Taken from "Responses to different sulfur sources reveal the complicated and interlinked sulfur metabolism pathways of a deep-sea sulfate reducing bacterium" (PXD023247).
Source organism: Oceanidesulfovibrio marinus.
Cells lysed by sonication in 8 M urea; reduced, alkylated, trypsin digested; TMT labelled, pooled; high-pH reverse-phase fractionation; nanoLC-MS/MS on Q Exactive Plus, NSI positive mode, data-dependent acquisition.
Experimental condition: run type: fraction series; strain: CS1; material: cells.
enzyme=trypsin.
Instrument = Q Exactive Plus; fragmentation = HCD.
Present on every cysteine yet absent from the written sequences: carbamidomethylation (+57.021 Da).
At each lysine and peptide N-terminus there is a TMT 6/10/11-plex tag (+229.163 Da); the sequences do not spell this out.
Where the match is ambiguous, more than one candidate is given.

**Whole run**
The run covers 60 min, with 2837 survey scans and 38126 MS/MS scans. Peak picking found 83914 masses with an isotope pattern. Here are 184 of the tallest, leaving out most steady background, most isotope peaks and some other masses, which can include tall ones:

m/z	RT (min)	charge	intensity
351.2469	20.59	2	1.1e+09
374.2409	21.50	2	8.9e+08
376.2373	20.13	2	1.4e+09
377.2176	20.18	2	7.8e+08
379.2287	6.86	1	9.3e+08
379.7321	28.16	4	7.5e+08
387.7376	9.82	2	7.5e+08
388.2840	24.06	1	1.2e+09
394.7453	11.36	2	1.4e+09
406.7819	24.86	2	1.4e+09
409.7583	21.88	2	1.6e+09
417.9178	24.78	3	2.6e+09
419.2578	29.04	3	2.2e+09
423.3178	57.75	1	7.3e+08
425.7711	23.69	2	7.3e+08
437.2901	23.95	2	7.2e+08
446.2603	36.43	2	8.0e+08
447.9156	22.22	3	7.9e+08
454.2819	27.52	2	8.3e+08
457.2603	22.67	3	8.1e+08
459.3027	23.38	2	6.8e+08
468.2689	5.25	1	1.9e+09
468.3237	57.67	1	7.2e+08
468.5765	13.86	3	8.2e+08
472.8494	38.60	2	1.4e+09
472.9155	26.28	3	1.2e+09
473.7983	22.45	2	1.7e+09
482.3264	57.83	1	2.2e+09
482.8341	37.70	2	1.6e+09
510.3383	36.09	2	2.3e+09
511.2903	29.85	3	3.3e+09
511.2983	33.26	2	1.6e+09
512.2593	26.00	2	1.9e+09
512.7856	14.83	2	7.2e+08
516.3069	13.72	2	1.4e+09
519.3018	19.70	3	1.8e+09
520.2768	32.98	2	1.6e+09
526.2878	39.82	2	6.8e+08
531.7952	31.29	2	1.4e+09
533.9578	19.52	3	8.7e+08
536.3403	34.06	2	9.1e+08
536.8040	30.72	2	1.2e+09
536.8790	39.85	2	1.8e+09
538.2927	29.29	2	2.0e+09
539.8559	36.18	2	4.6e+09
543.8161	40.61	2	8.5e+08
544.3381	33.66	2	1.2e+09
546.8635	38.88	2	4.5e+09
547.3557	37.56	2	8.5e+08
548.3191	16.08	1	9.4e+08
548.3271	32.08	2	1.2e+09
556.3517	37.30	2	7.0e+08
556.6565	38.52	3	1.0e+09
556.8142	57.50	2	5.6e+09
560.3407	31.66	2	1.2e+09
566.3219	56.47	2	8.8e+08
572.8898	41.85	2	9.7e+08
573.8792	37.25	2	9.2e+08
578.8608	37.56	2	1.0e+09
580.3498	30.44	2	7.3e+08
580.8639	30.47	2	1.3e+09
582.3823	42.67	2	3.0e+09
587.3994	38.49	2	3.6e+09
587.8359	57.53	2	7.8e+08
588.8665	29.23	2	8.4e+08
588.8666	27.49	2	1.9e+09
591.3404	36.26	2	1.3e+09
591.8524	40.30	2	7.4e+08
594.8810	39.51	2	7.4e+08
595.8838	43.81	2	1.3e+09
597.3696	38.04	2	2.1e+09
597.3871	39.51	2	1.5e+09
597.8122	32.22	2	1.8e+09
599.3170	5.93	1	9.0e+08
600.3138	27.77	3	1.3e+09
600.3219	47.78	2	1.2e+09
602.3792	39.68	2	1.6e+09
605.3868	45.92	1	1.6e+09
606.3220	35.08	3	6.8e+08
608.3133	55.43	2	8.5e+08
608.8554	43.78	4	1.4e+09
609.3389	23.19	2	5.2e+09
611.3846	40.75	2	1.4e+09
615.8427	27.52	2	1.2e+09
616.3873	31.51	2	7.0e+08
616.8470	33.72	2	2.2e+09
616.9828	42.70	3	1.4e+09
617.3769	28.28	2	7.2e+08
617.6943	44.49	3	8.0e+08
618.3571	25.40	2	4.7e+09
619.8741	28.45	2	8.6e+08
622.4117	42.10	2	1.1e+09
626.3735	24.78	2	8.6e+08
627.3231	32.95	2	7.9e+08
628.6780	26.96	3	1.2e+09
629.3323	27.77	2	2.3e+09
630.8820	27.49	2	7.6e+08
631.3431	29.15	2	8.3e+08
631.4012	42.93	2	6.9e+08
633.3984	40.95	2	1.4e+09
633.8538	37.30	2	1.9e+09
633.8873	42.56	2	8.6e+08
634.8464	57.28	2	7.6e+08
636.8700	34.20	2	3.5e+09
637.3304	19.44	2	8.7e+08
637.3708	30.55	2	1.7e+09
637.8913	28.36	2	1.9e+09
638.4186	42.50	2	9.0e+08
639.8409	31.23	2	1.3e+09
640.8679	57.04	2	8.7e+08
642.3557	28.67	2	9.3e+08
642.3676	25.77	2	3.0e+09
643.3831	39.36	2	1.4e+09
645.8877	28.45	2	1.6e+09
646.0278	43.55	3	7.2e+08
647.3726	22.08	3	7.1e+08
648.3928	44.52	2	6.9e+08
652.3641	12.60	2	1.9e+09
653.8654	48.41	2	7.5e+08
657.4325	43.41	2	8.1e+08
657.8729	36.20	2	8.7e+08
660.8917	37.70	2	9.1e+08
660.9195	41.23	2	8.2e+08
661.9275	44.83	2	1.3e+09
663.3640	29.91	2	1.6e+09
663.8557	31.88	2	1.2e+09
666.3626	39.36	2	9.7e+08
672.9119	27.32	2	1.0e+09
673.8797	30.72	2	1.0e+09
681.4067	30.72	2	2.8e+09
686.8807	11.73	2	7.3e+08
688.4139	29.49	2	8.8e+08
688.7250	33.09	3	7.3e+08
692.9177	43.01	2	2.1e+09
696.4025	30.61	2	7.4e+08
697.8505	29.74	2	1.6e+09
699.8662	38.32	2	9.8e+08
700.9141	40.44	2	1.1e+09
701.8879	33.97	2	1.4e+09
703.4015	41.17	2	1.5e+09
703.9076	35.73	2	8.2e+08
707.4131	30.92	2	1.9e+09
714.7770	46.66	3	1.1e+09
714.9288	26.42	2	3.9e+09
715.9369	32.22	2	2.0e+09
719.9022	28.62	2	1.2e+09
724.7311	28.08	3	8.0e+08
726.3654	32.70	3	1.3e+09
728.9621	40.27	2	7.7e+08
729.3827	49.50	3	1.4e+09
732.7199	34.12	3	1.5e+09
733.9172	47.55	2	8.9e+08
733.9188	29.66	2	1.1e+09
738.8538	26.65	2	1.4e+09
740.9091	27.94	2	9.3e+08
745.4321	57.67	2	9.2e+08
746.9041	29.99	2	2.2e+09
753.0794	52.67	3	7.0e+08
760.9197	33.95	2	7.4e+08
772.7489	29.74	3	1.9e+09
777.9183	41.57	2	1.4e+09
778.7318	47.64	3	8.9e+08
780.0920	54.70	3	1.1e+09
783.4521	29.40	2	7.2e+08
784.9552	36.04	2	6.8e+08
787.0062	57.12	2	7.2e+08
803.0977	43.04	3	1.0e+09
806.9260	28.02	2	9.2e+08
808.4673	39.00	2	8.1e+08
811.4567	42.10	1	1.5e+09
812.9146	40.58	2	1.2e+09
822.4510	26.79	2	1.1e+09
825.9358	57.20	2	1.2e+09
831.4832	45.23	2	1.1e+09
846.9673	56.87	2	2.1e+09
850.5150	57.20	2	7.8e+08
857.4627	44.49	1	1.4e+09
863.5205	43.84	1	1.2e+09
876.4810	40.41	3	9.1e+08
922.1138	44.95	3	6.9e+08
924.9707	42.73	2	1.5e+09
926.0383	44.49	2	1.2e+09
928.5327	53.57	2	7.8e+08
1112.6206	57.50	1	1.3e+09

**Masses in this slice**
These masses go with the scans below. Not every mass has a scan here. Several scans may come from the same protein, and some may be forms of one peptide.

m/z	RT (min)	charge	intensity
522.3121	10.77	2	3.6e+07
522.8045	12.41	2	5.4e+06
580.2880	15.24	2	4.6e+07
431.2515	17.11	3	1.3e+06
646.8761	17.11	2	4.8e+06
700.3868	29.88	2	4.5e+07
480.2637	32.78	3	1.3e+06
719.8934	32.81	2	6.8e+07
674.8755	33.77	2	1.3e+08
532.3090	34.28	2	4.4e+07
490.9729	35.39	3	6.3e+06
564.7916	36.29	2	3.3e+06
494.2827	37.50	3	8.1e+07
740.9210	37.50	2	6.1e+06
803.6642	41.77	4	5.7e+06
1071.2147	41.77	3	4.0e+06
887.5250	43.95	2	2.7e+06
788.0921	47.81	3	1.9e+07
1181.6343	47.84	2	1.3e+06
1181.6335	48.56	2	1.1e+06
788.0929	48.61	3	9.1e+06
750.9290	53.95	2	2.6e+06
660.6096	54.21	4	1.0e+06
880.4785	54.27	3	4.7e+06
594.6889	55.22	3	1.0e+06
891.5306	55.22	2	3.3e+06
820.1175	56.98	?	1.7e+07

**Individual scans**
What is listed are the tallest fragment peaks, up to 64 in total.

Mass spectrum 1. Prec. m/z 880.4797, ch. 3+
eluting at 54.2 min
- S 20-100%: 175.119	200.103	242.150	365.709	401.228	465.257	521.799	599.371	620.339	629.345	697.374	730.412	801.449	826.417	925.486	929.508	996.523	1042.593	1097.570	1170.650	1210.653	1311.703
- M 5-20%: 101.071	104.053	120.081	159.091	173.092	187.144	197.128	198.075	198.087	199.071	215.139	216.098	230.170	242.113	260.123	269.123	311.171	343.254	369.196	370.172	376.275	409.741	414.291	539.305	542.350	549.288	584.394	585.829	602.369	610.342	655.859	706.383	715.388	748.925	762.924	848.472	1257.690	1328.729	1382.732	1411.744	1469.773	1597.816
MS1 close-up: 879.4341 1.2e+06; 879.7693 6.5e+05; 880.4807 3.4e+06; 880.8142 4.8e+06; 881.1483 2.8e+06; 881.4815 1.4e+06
Ion assignments: 175.119: y1 +R, 369.196: y3 +GH, 539.305: y5 +GL, 610.342: y6 +A, 697.374: y7 +S, 826.417: y8 +E, 925.486: y9 +V, 996.523: y10 +A, 1097.570: y11 +T, 549.288: y11²⁺, 1210.653: y12 +I, 1311.703: y13 +T, 1382.732: y14 +A, 1469.773: y15 +S, 1597.816: y16 +Q, 343.254: b1 +L, 414.291: b2 +A, 542.350: b3 +Q, 599.371: b4 +G, 730.412: b5 +M, 801.449: b6 +A, 929.508: b7 +Q, 1042.593: b8 +L, 1170.650: b9 +Q, 1257.690: b10 +S, 1328.729: b11 +A, 465.257: y4-NH3, 1411.744: b12-H2O, 173.092: int(AT), 187.144: int(TI-CO), 197.128: int(TI-H2O), 198.087: int(QS-H2O), 200.103: int(AQ), 215.139: int(TI), 216.098: int(QS), 242.113: int(SAT-H2O), 242.150: int(QL), 260.123: int(SAT), 101.071: Imm-Q, 104.053: Imm-M, 230.170: tag ion
Suggested sequence: LAQGMAQLQSATITAVESAGLGHR 0.99

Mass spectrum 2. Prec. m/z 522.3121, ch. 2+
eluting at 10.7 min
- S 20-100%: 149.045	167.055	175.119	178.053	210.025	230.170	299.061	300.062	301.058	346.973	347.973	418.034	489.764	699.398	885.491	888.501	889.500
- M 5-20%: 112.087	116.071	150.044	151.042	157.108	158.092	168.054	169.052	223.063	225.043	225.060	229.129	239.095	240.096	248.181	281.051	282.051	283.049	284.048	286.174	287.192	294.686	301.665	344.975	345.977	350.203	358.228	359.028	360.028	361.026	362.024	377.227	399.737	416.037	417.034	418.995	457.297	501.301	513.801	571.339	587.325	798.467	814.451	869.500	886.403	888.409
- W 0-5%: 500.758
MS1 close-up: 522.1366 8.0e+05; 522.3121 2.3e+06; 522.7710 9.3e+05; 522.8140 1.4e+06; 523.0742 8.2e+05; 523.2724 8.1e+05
Ion assignments: 175.119: y1 +R, 587.325: y5, 287.192: b1 +G, 358.228: b2 +A, 457.297: b3 +V, 571.339: b4 +N, 699.398: b5 +Q, 798.467: b6 +V, 869.500: b7 +A, 157.108: y1-H2O, 158.092: y1-NH3, 229.129: y2-NH3, 513.801: precursor-NH3²⁺, 112.087: Imm-R-NH3, 230.170: tag ion
Suggested sequence: GAVNQVAR 0.99

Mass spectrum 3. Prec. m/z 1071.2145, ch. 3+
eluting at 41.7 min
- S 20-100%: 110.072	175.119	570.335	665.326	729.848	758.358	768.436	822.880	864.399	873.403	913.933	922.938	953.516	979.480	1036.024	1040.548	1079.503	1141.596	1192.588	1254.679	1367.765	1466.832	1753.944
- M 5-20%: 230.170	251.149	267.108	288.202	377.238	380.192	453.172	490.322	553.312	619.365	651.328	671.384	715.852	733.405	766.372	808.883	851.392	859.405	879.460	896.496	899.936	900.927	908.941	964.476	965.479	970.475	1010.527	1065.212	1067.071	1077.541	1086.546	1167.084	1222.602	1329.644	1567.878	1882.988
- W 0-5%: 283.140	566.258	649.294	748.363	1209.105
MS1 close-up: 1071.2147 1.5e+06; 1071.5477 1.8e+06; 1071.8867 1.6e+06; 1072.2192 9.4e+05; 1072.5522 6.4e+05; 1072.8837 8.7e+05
Ion assignments: 175.119: y1 +R, 288.202: y2 +L, 570.335: y5 +PGQ, 671.384: y6 +T, 768.436: y7 +P, 896.496: y8 +Q, 953.516: y9 +G, 1040.548: y10 +S, 1141.596: y11 +T, 1254.679: y12 +I, 1367.765: y13 +I, 1466.832: y14 +V, 1567.878: y15 +T, 1753.944: y17 +GE, 1882.988: y18 +E, 1010.527: y19²⁺ +H, 1067.071: y20²⁺ +I, 377.238: b1 +F, 490.322: b2 +I, 619.365: b3 +E, 733.405: b4 +N, 964.476: b6 +CA, 1079.503: b7 +D, 1192.588: b8 +I, 1329.644: b9 +H, 665.326: b9²⁺, 729.848: b10²⁺ +E, 758.358: b11²⁺ +G, 822.880: b12²⁺ +E, 873.403: b13²⁺ +T, 922.938: b14²⁺ +V, 979.480: b15²⁺ +I, 1036.024: b16²⁺ +I, 1086.546: b17²⁺ +T, 1222.602: b20²⁺ +SGQ, 553.312: y5-NH3, 864.399: b13-H2O²⁺, 913.933: b14-H2O²⁺, 970.475: b15-H2O²⁺, 1077.541: b17-H2O²⁺, 1065.212: precursor-H2O³⁺, 251.149: int(IH), 267.108: int(HE), 283.140: int(GQP), 380.192: int(IHE), 453.172: int(HEGE), 110.072: Imm-H, 230.170: tag ion
Suggested sequence: FIENCADIHEGETVIITSGQPTPGQLR 0.99

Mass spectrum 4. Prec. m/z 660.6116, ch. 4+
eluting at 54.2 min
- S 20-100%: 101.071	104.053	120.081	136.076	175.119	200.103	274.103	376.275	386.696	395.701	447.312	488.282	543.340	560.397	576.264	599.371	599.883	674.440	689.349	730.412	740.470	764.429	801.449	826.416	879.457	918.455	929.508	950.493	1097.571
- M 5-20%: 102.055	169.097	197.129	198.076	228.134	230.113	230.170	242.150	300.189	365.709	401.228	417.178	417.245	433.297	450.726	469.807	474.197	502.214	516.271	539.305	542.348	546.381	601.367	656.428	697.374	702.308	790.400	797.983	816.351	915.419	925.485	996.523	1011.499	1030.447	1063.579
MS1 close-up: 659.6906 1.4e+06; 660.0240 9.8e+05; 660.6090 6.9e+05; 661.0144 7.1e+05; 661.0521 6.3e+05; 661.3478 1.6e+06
The same neutral mass as scan 1, at another charge and at about the same time. Shared peaks include scan 1's b7, y1, y5, y7, y8, y9, y10 and y11.
Ion assignments: 175.119: y1 +R, 539.305: y5, 697.374: y7 +SA, 826.416: y8 +E, 925.485: y9 +V, 996.523: y10 +A, 1097.571: y11 +T, 542.348: b3 +LAQ, 599.371: b4 +G, 730.412: b5 +M, 801.449: b6 +A, 929.508: b7 +Q, 228.134: int(GLG), 242.150: int(AGL), 101.071: Imm-Q, 102.055: Imm-E, 104.053: Imm-M, 230.170: tag ion
Suggested sequence: LAQGMAQLQSATITAVESAGLGHR 0.99
Likely interfering peptide: GCELTQIADYLALER [z=3] - 417.245: y3, 488.282: y4, 576.264: b3, 601.367: y5, 689.349: b4, 764.429: y6, 790.400: b5, 879.457: y7, 918.455: b6, 950.493: y8, 1063.579: y9

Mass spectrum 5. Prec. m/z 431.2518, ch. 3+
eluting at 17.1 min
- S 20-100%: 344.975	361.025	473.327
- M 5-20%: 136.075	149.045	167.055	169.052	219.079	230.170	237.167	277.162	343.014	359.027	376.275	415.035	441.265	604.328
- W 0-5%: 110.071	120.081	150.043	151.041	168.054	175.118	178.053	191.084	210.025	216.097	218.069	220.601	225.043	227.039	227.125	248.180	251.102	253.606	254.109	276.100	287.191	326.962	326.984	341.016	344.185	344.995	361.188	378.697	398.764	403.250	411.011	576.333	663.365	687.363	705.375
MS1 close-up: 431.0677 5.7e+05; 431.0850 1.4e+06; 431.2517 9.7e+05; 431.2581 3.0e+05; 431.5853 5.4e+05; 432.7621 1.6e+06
Ion assignments: 376.275: y1 +K, 473.327: y2 +P, 237.167: y2²⁺, 287.191: b1 +G, 441.265: b3 +PG, 604.328: b4 +Y, 705.375: b5 +T, 687.363: b5-H2O, 576.333: a4, 136.075: Imm-Y, 230.170: tag ion
Suggested sequence: GPGYTNPK 0.99

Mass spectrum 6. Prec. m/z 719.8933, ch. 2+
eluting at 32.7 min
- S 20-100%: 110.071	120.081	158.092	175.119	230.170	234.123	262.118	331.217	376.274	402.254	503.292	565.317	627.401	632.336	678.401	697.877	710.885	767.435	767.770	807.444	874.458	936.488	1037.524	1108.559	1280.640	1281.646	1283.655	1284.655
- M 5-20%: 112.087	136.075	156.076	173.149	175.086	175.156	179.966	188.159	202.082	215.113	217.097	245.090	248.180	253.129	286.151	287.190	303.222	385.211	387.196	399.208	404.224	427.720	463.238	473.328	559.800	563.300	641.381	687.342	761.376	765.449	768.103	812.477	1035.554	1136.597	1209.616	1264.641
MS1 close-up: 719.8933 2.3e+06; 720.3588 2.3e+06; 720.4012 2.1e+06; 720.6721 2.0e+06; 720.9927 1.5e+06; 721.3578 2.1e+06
Ion assignments: 175.119: y1 +R, 404.224: y4 +TAG, 503.292: y5 +V, 632.336: y6 +E, 761.376: y7 +E, 874.458: y8 +L, 1037.524: y9 +Y, 1108.559: y10 +A, 331.217: b1 +T, 402.254: b2 +A, 565.317: b3 +Y, 678.401: b4 +L, 807.444: b5 +E, 936.488: b6 +E, 1035.554: b7 +V, 1136.597: b8 +T, 158.092: y1-NH3, 215.113: y2-NH3, 286.151: y3-NH3, 387.196: y4-NH3, 303.222: a1, 710.885: precursor-H2O²⁺, 112.087: Imm-R-NH3, 136.075: Imm-Y, 230.170: tag ion
Suggested sequence: TAYLEEVTAGR 0.99

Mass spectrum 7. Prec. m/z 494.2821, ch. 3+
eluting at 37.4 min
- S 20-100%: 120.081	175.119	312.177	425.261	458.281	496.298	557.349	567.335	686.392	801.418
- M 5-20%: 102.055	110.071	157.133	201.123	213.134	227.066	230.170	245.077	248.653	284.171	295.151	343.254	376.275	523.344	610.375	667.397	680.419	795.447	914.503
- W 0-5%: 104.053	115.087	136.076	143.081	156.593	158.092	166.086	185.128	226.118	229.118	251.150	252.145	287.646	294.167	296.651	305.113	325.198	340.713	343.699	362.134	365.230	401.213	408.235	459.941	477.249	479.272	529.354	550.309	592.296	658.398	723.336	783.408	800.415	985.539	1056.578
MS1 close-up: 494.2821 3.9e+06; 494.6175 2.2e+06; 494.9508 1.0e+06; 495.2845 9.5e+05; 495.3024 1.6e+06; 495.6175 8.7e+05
Ion assignments: 175.119: y1 +R, 312.177: y2 +H, 156.593: y2²⁺, 425.261: y3 +I, 213.134: y3²⁺, 496.298: y4 +A, 248.653: y4²⁺, 567.335: y5 +A, 284.171: y5²⁺, 680.419: y6 +I, 340.713: y6²⁺, 795.447: y7 +D, 343.254: b1 +L, 458.281: b2 +D, 557.349: b3 +V, 686.392: b4 +E, 801.418: b5 +D, 914.503: b6 +I, 985.539: b7 +A, 1056.578: b8 +A, 158.092: y1-NH3, 294.167: y2-H2O, 295.151: y2-NH3, 408.235: y3-NH3, 479.272: y4-NH3, 550.309: y5-NH3, 783.408: b5-H2O, 529.354: a3, 658.398: a4, 115.087: int(AA-CO), 143.081: int(AA), 157.133: int(IA-CO), 185.128: int(IA), 201.123: int(VE-CO), 227.066: int(ED-H2O), 229.118: int(VE), 245.077: int(ED), 251.150: int(IH), 102.055: Imm-E, 110.071: Imm-H, 230.170: tag ion
Suggested sequence: LDVEDIAAIHR 0.99

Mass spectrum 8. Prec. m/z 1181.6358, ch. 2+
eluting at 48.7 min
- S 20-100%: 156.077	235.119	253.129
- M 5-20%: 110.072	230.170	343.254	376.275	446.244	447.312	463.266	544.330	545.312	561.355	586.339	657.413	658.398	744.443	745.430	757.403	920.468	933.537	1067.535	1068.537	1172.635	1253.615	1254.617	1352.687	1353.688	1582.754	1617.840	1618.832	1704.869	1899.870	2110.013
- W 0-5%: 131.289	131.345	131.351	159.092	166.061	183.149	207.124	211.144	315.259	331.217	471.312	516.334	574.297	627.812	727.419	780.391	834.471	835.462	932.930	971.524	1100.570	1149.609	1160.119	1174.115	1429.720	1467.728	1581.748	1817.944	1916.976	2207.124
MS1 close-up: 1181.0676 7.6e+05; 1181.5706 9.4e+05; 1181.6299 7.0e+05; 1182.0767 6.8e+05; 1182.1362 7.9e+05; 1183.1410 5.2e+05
Ion assignments: 376.275: y1 +K, 447.312: y2 +A, 561.355: y3 +N, 834.471: y5 +CL, 933.537: y6 +V, 1149.609: y8 +TD, 1617.840: y12, 1704.869: y13 +S, 1817.944: y14 +I, 331.217: b1 +T, 446.244: b2 +N[Deamidated], 545.312: b3 +V, 658.398: b4 +I, 745.430: b5 +S, 971.524: b7 +PE, 1100.570: b8 +E, 1429.720: b11 +LTD, 544.330: y3-NH3, 657.413: y4-NH3, 727.419: b5-H2O, 1172.635: precursor-H2O²⁺, 230.170: tag ion, 1618.832: y12 isotope
Suggested sequence: TN[Deamidated]VISPEELTDVCLNAK 0.99

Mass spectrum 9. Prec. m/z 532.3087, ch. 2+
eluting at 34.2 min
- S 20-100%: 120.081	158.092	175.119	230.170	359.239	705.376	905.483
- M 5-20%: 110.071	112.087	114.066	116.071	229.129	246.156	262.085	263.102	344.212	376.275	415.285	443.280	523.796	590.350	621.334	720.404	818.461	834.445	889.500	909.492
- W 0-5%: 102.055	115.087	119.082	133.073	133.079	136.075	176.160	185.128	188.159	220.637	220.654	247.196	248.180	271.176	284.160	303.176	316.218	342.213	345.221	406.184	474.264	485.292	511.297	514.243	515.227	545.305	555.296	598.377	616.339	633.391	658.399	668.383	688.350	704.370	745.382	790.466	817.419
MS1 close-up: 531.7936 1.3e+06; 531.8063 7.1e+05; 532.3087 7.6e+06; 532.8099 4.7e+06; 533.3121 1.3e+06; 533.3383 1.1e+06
Ion assignments: 175.119: y1 +R, 246.156: y2 +A, 359.239: y3 +I, 474.264: y4 +D, 621.334: y5 +F, 720.404: y6 +V, 344.212: b1 +N, 443.280: b2 +V, 590.350: b3 +F, 705.376: b4 +D, 818.461: b5 +I, 889.500: b6 +A, 158.092: y1-NH3, 229.129: y2-NH3, 342.213: y3-NH3, 688.350: b4-NH3, 316.218: a1, 415.285: a2, 790.466: a5, 523.796: precursor-NH3²⁺, 185.128: int(IA), 263.102: int(FD), 112.087: Imm-R-NH3, 120.081: Imm-F, 230.170: tag ion
Suggested sequence: NVFDIAR 0.99

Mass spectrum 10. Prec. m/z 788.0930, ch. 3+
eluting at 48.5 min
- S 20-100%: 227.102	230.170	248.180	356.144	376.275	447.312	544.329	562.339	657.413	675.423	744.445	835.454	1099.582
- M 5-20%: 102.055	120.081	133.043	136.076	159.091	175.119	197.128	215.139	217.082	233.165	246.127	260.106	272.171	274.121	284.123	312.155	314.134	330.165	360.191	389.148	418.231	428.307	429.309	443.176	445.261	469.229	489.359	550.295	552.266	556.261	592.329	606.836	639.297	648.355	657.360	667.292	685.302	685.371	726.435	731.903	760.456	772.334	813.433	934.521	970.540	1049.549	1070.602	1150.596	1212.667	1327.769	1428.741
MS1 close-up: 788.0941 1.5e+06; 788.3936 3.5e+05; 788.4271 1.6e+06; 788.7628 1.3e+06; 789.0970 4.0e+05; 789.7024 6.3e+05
Ion assignments: 376.275: y1 +K, 447.312: y2 +A, 562.339: y3 +N[Deamidated], 675.423: y4 +L, 835.454: y5 +C, 418.231: y5²⁺, 934.521: y6 +V, 1049.549: y7 +D, 1150.596: y8 +T, 445.261: b2 +TN, 544.329: b3 +V, 657.413: b4 +I, 744.445: b5 +S, 970.540: b7 +PE, 1099.582: b8 +E, 1212.667: b9 +L, 1428.741: b11 +TD, 726.435: b5-H2O, 197.128: int(LT-H2O), 215.139: int(LT), 217.082: int(TD), 227.102: int(PE), 246.127: int(CL-CO), 260.106: int(VC), 274.121: int(CL), 312.155: int(LTD-H2O), 314.134: int(SPE), 330.165: int(LTD), 356.144: int(PEE), 389.148: int(CLN[Deamidated]), 443.176: int(SPEE), 469.229: int(PEEL), 685.302: int(PEELTD), 102.055: Imm-E, 133.043: Imm-C(cam), 230.170: tag ion
Suggested sequence: TNVISPEELTDVCLN[Deamidated]AK 0.99

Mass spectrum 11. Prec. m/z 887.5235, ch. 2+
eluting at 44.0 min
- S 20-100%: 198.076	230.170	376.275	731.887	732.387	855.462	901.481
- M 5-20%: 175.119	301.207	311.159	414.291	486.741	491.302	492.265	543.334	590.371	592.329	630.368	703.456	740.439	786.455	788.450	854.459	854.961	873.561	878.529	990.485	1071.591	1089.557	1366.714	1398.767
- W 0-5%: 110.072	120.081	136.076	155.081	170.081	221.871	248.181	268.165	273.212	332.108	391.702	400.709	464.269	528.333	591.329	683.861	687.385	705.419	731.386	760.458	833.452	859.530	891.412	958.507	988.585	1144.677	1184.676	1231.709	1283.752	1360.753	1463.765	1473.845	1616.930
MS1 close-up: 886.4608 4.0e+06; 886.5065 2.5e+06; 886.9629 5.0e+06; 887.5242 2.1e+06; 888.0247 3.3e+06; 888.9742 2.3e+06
Ion assignments: 376.275: y1 +K, 491.302: y2 +D, 590.371: y3 +V, 703.456: y4 +I, 873.561: y6 +GI, 988.585: y7 +D, 1144.677: y9 +GV, 1231.709: y10 +S, 1360.753: y11 +E, 1473.845: y12 +L, 301.207: b1 +A, 414.291: b2 +L, 543.334: b3 +E, 630.368: b4 +S, 687.385: b5 +G, 786.455: b6 +V, 901.481: b7 +D, 958.507: b8 +G, 1071.591: b9 +I, 1184.676: b10 +I, 1283.752: b11 +V, 1398.767: b12 +D, 273.212: a1, 230.170: tag ion
Suggested sequence: ALESGVDGIIVDK 0.99

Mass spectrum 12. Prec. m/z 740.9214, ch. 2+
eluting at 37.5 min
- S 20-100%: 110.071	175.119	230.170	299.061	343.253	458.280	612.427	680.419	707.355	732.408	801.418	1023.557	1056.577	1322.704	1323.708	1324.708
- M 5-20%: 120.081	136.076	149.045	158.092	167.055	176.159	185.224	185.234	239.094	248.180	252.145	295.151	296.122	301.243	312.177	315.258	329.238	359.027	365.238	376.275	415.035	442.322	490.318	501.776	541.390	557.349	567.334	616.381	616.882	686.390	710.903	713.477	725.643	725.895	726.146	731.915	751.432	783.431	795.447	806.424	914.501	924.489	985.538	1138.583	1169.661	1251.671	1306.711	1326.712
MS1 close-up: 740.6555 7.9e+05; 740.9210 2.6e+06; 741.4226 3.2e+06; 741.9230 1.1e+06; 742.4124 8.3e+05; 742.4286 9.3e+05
Same neutral mass as scan 7, in a different charge state and at about the same time. Shared peaks include scan 7's b6, b7, b8, y1, y2, y5, y6 and y7.
Ion assignments: 175.119: y1 +R, 312.177: y2 +H, 567.334: y5 +AAI, 680.419: y6 +I, 795.447: y7 +D, 924.489: y8 +E, 1023.557: y9 +V, 1138.583: y10 +D, 343.253: b1 +L, 458.280: b2 +D, 557.349: b3 +V, 686.390: b4 +E, 801.418: b5 +D, 914.501: b6 +I, 985.538: b7 +A, 1056.577: b8 +A, 1169.661: b9 +I, 1306.711: b10 +H, 158.092: y1-NH3, 295.151: y2-NH3, 315.258: a1, 731.915: precursor-H2O²⁺, 732.408: precursor-NH3²⁺, 110.071: Imm-H, 230.170: tag ion
Suggested sequence: LDVEDIAAIHR 0.99

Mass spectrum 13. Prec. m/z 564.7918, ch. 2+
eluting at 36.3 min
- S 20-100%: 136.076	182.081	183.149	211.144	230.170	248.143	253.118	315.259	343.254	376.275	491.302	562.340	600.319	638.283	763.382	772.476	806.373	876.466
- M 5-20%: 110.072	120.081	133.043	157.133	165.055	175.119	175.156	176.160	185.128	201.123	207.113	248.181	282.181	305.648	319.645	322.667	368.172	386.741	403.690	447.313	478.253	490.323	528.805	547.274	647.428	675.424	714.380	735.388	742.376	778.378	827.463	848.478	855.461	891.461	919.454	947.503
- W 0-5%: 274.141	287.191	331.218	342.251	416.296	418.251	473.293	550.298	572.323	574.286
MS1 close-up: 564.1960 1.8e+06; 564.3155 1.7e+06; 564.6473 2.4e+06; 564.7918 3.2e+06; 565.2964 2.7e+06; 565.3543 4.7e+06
Ion assignments: 182.081: y1 +Y, 253.118: y2 +A, 287.191: b1 +G, 600.319: b4 +PSE, 763.382: b5 +Y, 876.466: b6 +L, 947.503: b7 +A, 572.323: a4, 735.388: a5, 136.076: Imm-Y, 230.170: tag ion
Suggested sequence: GPSEYLAY 0.98

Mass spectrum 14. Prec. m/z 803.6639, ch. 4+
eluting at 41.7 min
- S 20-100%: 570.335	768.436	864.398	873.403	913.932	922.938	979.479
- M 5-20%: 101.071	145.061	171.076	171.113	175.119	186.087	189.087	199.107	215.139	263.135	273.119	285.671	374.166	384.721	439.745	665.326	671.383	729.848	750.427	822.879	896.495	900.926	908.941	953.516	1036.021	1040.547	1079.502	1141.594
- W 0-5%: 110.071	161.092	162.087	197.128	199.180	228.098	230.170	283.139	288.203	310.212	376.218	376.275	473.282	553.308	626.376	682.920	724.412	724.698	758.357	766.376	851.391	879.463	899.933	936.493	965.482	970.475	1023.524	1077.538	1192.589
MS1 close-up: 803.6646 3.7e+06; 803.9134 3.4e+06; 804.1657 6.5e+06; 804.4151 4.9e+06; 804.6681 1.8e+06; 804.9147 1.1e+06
Same neutral mass as scan 3, at another charge and at about the same time. Recurring here: scan 3's y2, y5, y6, y7, y8, y9, y10 and y11.
Ion assignments: 175.119: y1 +R, 288.203: y2 +L, 473.282: y4 +GQ, 570.335: y5 +P, 285.671: y5²⁺, 671.383: y6 +T, 768.436: y7 +P, 384.721: y7²⁺, 896.495: y8 +Q, 953.516: y9 +G, 1040.547: y10 +S, 1141.594: y11 +T, 1079.502: b7, 1192.589: b8 +I, 665.326: b9²⁺ +H, 729.848: b10²⁺ +E, 758.357: b11²⁺ +G, 822.879: b12²⁺ +E, 873.403: b13²⁺ +T, 922.938: b14²⁺ +V, 979.479: b15²⁺ +I, 1036.021: b16²⁺ +I, 553.308: y5-NH3, 750.427: y7-H2O, 879.463: y8-NH3, 439.745: y8-H2O²⁺, 936.493: y9-NH3, 1023.524: y10-NH3, 864.398: b13-H2O²⁺, 913.932: b14-H2O²⁺, 970.475: b15-H2O²⁺, 1077.538: b17-H2O²⁺, 145.061: int(SG), 161.092: int(TS-CO), 171.076: int(TS-H2O), 171.113: int(PT-CO), 186.087: int(GQ), 189.087: int(TS), 197.128: int(IT-H2O), 199.107: int(PT), 215.139: int(IT), 273.119: int(SGQ), 283.139: int(GQP), 374.166: int(TSGQ), 101.071: Imm-Q, 110.071: Imm-H, 230.170: tag ion
Suggested sequence: FIENCADIHEGETVIITSGQPTPGQLR 0.99

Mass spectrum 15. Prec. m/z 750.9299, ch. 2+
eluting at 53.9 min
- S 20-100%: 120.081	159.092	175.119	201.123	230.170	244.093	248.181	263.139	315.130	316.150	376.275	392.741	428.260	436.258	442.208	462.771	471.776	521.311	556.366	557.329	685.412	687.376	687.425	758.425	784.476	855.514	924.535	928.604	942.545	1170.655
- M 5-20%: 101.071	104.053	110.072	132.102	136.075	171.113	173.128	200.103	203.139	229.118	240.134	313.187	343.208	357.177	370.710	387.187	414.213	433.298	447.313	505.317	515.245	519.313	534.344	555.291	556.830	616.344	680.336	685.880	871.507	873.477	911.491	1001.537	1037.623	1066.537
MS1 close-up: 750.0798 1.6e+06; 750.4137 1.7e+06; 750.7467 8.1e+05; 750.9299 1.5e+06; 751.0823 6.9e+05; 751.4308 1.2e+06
Ion assignments: 132.102: y1 +L, 203.139: y2 +A, 556.366: b4, 685.412: b5 +E, 784.476: b6 +V, 855.514: b7 +A, 942.545: b8 +S, 1170.655: b10 +LD, 313.187: y3-H2O, 924.535: b8-H2O, 1037.623: b9-H2O, 315.130: int(DQA), 316.150: int(SLD), 357.177: int(LDQ), 387.187: int(EVAS), 101.071: Imm-Q, 230.170: tag ion
Suggested sequence: GLGVEVASLDQAL 0.99

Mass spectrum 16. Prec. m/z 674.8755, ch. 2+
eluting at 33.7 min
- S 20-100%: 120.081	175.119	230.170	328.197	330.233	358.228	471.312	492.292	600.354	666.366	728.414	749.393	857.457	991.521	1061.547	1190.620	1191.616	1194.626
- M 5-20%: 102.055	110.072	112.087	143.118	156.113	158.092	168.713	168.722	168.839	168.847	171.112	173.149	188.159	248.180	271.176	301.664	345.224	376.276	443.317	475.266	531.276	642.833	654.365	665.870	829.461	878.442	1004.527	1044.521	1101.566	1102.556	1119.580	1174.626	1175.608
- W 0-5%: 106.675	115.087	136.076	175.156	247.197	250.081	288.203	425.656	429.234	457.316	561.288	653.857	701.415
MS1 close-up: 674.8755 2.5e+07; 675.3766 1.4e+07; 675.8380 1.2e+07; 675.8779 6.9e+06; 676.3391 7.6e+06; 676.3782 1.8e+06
Ion assignments: 175.119: y1 +R, 288.203: y2 +I, 345.224: y3 +G, 492.292: y4 +F, 749.393: y6 +QE, 878.442: y7 +E, 991.521: y8 +L, 358.228: b1 +Q, 471.312: b2 +L, 600.354: b3 +E, 728.414: b4 +Q, 857.457: b5 +E, 1004.527: b6 +F, 1061.547: b7 +G, 1174.626: b8 +I, 158.092: y1-NH3, 271.176: y2-NH3, 328.197: y3-NH3, 475.266: y4-NH3, 1044.521: b7-NH3, 330.233: a1, 443.317: a2, 829.461: a5, 665.870: precursor-H2O²⁺, 666.366: precursor-NH3²⁺, 143.118: int(GI-CO), 171.112: int(GI), 102.055: Imm-E, 112.087: Imm-R-NH3, 120.081: Imm-F, 230.170: tag ion
Suggested sequence: QLEQEFGIR 0.99

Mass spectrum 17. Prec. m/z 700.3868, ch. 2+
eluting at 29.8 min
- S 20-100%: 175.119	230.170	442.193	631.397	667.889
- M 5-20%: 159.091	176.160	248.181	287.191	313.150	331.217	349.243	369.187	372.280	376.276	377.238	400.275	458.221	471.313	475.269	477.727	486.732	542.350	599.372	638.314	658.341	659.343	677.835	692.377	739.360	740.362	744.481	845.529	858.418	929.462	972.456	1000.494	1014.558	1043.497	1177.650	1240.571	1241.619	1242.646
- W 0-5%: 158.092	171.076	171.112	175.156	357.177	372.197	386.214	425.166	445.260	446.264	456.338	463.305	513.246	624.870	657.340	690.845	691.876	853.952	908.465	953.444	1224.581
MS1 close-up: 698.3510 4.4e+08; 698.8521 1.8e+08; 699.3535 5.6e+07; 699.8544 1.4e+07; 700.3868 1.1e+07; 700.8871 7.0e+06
Ion assignments: 175.119: y1 +R, 386.214: y3 +PN, 858.418: y8, 929.462: y9 +A, 1000.494: y10 +A, 287.191: b1 +G, 400.275: b2 +L, 471.313: b3 +A, 542.350: b4 +A, 599.372: b5 +G, 1014.558: b9, 158.092: y1-NH3, 369.187: y3-NH3, 372.280: a2, 691.876: precursor-NH3²⁺, 513.246: int(PFGNP), 230.170: tag ion, 692.377: precursor-NH3²⁺ isotope
Suggested sequence: GLAAGPFGNPNR 0.99

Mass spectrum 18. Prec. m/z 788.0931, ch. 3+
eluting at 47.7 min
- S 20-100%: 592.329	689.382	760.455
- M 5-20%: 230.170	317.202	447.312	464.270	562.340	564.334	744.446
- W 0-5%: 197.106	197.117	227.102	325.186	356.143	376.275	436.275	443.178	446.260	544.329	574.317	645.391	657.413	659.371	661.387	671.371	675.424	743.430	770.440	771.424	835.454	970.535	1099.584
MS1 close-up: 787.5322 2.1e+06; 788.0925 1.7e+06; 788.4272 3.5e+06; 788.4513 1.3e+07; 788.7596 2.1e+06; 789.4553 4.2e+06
The same precursor as scan 10. Recurring here: scan 10's b5, b7, b8, y1, y2, y3, y4 and y5.
Ion assignments: 376.275: y1 +K, 447.312: y2 +A, 562.340: y3 +N[Deamidated], 675.424: y4 +L, 835.454: y5 +C, 544.329: b3 +TNV, 657.413: b4 +I, 744.446: b5 +S, 970.535: b7 +PE, 1099.584: b8 +E, 230.170: tag ion
Suggested sequence: TNVISPEELTDVCLN[Deamidated]AK 0.90

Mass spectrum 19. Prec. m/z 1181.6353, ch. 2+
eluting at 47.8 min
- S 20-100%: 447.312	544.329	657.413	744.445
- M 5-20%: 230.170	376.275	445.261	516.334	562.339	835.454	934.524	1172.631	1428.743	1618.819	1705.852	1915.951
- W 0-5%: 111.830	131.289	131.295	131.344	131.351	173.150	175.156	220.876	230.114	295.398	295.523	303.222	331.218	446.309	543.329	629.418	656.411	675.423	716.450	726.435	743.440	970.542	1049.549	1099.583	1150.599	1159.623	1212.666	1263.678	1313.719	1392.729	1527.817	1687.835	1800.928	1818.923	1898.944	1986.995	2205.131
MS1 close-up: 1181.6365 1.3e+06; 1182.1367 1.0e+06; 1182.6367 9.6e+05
Same precursor as scan 8. A modification may sit on another residue here, which would move the fragments between the two sites. Recurring here: that scan's b1, y1 and y2.
Ion assignments: 376.275: y1 +K, 447.312: y2 +A, 562.339: y3 +N[Deamidated], 675.423: y4 +L, 835.454: y5 +C, 934.524: y6 +V, 1049.549: y7 +D, 1150.599: y8 +T, 1263.678: y9 +L, 1392.729: y10 +E, 1618.819: y12 +PE, 1705.852: y13 +S, 1818.923: y14 +I, 331.218: b1 +T, 445.261: b2 +N, 544.329: b3 +V, 657.413: b4 +I, 744.445: b5 +S, 970.542: b7 +PE, 1099.583: b8 +E, 1212.666: b9 +L, 1313.719: b10 +T, 1428.743: b11 +D, 1527.817: b12 +V, 1687.835: b13 +C, 1800.928: b14 +L, 1915.951: b15 +N[Deamidated], 1986.995: b16 +A, 726.435: b5-H2O, 303.222: a1, 516.334: a3, 629.418: a4, 716.450: a5, 1172.631: precursor-H2O²⁺, 230.170: tag ion
Suggested sequence: TNVISPEELTDVCLN[Deamidated]AK 0.99

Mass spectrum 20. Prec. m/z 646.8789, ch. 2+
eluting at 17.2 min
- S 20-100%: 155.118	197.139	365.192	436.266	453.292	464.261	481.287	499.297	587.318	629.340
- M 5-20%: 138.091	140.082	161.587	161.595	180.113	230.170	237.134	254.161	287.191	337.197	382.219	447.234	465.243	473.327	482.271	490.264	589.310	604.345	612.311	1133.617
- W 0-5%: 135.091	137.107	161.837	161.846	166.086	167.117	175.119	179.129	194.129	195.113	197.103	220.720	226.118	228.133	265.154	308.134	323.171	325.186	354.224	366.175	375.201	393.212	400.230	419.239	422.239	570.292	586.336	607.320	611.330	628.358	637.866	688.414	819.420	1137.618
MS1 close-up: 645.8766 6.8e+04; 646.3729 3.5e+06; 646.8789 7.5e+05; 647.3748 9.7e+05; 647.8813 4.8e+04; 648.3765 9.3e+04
Ion assignments: nothing assigned
Suggested sequence: unidentified

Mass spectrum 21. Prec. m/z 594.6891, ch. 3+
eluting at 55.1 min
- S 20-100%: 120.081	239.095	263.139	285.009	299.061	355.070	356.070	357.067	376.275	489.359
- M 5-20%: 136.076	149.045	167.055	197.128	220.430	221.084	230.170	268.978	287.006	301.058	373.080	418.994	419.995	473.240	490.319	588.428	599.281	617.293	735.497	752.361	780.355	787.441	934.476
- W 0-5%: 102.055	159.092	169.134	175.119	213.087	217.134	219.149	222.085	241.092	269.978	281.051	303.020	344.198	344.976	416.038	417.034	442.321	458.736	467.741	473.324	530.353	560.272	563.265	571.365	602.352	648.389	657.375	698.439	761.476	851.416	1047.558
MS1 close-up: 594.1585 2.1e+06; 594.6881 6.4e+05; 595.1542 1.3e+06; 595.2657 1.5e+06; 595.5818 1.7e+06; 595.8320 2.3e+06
Ion assignments: 376.275: y1 +K, 489.359: y2 +L, 588.428: y3 +V, 735.497: y4 +F, 442.321: b2 +VL, 571.365: b3 +E, 787.441: b5 +TD, 934.476: b6 +M[Oxidation], 1047.558: b7 +L, 102.055: Imm-E, 120.081: Imm-F, 230.170: tag ion
Suggested sequence: VLETDM[Oxidation]LFVLK 0.99

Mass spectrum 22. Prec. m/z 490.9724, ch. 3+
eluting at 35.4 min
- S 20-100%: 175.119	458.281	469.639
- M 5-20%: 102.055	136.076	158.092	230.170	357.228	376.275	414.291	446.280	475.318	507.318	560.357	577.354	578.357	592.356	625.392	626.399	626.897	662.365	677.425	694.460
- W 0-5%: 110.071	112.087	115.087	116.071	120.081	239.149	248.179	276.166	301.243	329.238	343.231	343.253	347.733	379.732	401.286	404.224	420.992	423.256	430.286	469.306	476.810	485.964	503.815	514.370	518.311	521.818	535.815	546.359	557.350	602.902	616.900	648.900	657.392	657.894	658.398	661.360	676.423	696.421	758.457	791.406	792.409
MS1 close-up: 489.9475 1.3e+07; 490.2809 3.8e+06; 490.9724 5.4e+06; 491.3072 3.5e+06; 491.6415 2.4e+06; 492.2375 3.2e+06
Ion assignments: 175.119: y1 +R, 401.286: y3 +LI, 514.370: y4 +L, 758.457: y6 +PM[Oxidation], 379.732: y6²⁺, 507.318: y8²⁺ +VR, 329.238: b1 +V, 458.281: b2 +E, 557.350: b3 +V, 357.228: b4²⁺ +R, 535.815: b7²⁺ +PM[Oxidation]L, 592.356: b8²⁺ +L, 648.900: b9²⁺ +I, 158.092: y1-NH3, 694.460: y6-CH4SO, 347.733: y6-CH4SO²⁺, 475.318: y8-CH4SO²⁺, 696.421: b4-NH3, 301.243: a1, 430.286: a2, 469.639: precursor-CH4SO³⁺, 102.055: Imm-E, 112.087: Imm-R-NH3, 230.170: tag ion
Suggested sequence: VEVRPM[Oxidation]LLIR 0.99

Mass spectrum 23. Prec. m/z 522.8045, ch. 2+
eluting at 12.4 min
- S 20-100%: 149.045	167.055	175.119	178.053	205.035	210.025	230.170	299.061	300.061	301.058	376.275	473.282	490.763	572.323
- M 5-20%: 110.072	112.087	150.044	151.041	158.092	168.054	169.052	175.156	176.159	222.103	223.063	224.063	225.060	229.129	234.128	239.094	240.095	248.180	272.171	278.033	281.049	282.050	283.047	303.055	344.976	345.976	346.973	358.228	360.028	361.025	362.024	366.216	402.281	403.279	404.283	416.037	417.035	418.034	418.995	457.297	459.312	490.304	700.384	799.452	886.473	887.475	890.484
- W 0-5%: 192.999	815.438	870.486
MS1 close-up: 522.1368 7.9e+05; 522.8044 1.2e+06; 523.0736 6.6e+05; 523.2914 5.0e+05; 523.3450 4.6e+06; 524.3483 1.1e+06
Compared with scan 2, the neutral mass is about 0.98 Da heavier. The peaks in common include that scan's b2, b3 and y1. Moved by the same mass: that scan's b4 to 572.323, b5 to 700.384, b6 to 799.452, b7 to 870.486.
Ion assignments: 175.119: y1 +R, 473.282: y4 +QVA, 358.228: b2 +GA, 457.297: b3 +V, 572.323: b4 +N[Deamidated], 700.384: b5 +Q, 799.452: b6 +V, 870.486: b7 +A, 158.092: y1-NH3, 229.129: y2-NH3, 112.087: Imm-R-NH3, 230.170: tag ion
Suggested sequence: GAVN[Deamidated]QVAR 0.99

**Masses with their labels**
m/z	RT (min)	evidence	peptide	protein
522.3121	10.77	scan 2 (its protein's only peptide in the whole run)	GAVNQVAR	Transcriptional regulator (A0A6P1ZN94) (rests on one peptide)
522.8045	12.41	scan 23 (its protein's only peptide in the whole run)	GAVN[Deamidated]QVAR	Transcriptional regulator (A0A6P1ZN94) (rests on one peptide)
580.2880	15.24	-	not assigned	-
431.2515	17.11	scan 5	GPGYTNPK	Dipeptidase (A0ABX6NG20)
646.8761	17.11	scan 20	not assigned	-
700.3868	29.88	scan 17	GLAAGPFGNPNR	Dipeptidase (A0ABX6NG20)
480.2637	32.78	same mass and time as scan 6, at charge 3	TAYLEEVTAGR	3-dehydroquinate synthase II family protein (A0ABX6NH31)
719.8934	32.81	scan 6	TAYLEEVTAGR	3-dehydroquinate synthase II family protein (A0ABX6NH31)
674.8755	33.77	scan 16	QLEQEFGIR	pyk
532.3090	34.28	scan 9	NVFDIAR	Dipeptidase (A0ABX6NG20)
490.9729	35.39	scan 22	VEVRPM[Oxidation]LLIR	3-dehydroquinate synthase II family protein (A0ABX6NH31)
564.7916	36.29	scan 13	GPSEYLAY	pyk
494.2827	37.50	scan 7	LDVEDIAAIHR	Dipeptidase (A0ABX6NG20)
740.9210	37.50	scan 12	LDVEDIAAIHR	Dipeptidase (A0ABX6NG20)
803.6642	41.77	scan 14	FIENCADIHEGETVIITSGQPTPGQLR	pyk
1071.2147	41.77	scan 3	FIENCADIHEGETVIITSGQPTPGQLR	pyk
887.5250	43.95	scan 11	ALESGVDGIIVDK	3-dehydroquinate synthase II family protein (A0ABX6NH31)
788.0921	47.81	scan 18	TNVISPEELTDVCLN[Deamidated]AK	3-dehydroquinate synthase II family protein (A0ABX6NH31)
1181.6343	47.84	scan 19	TNVISPEELTDVCLN[Deamidated]AK	3-dehydroquinate synthase II family protein (A0ABX6NH31)
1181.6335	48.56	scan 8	TN[Deamidated]VISPEELTDVCLNAK	3-dehydroquinate synthase II family protein (A0ABX6NH31)
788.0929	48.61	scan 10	TNVISPEELTDVCLN[Deamidated]AK	3-dehydroquinate synthase II family protein (A0ABX6NH31)
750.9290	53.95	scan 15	GLGVEVASLDQAL	3-dehydroquinate synthase II family protein (A0ABX6NH31)
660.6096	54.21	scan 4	LAQGMAQLQSATITAVESAGLGHR	3-dehydroquinate synthase II family protein (A0ABX6NH31)
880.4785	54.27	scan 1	LAQGMAQLQSATITAVESAGLGHR	3-dehydroquinate synthase II family protein (A0ABX6NH31)
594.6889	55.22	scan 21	VLETDM[Oxidation]LFVLK	pyk
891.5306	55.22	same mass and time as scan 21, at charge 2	VLETDM[Oxidation]LFVLK	pyk
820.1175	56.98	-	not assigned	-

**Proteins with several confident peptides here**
- Scans 1, 4, 6, 8, 10, 11, 15, 18, 19 and 22: 6 peptides of 3-dehydroquinate synthase II family protein (E8L03_13390, A0ABX6NH31). These scans cover residues 19-31, 43-59, 95-107, 139-162, 222-232 and 253-262 of its 324 residues.
- Scans 3, 13, 14, 16 and 21: 4 peptides of Pyruvate kinase (pyk, A0A6P1ZLP8). These scans cover residues 51-59, 138-148, 357-364 and 438-464 of its 485 residues.
- Scans 5, 7, 9, 12 and 17: 4 peptides of Dipeptidase (E8L03_11775, A0ABX6NG20). These scans cover residues 112-119, 271-277, 345-355 and 368-379 of its 592 residues.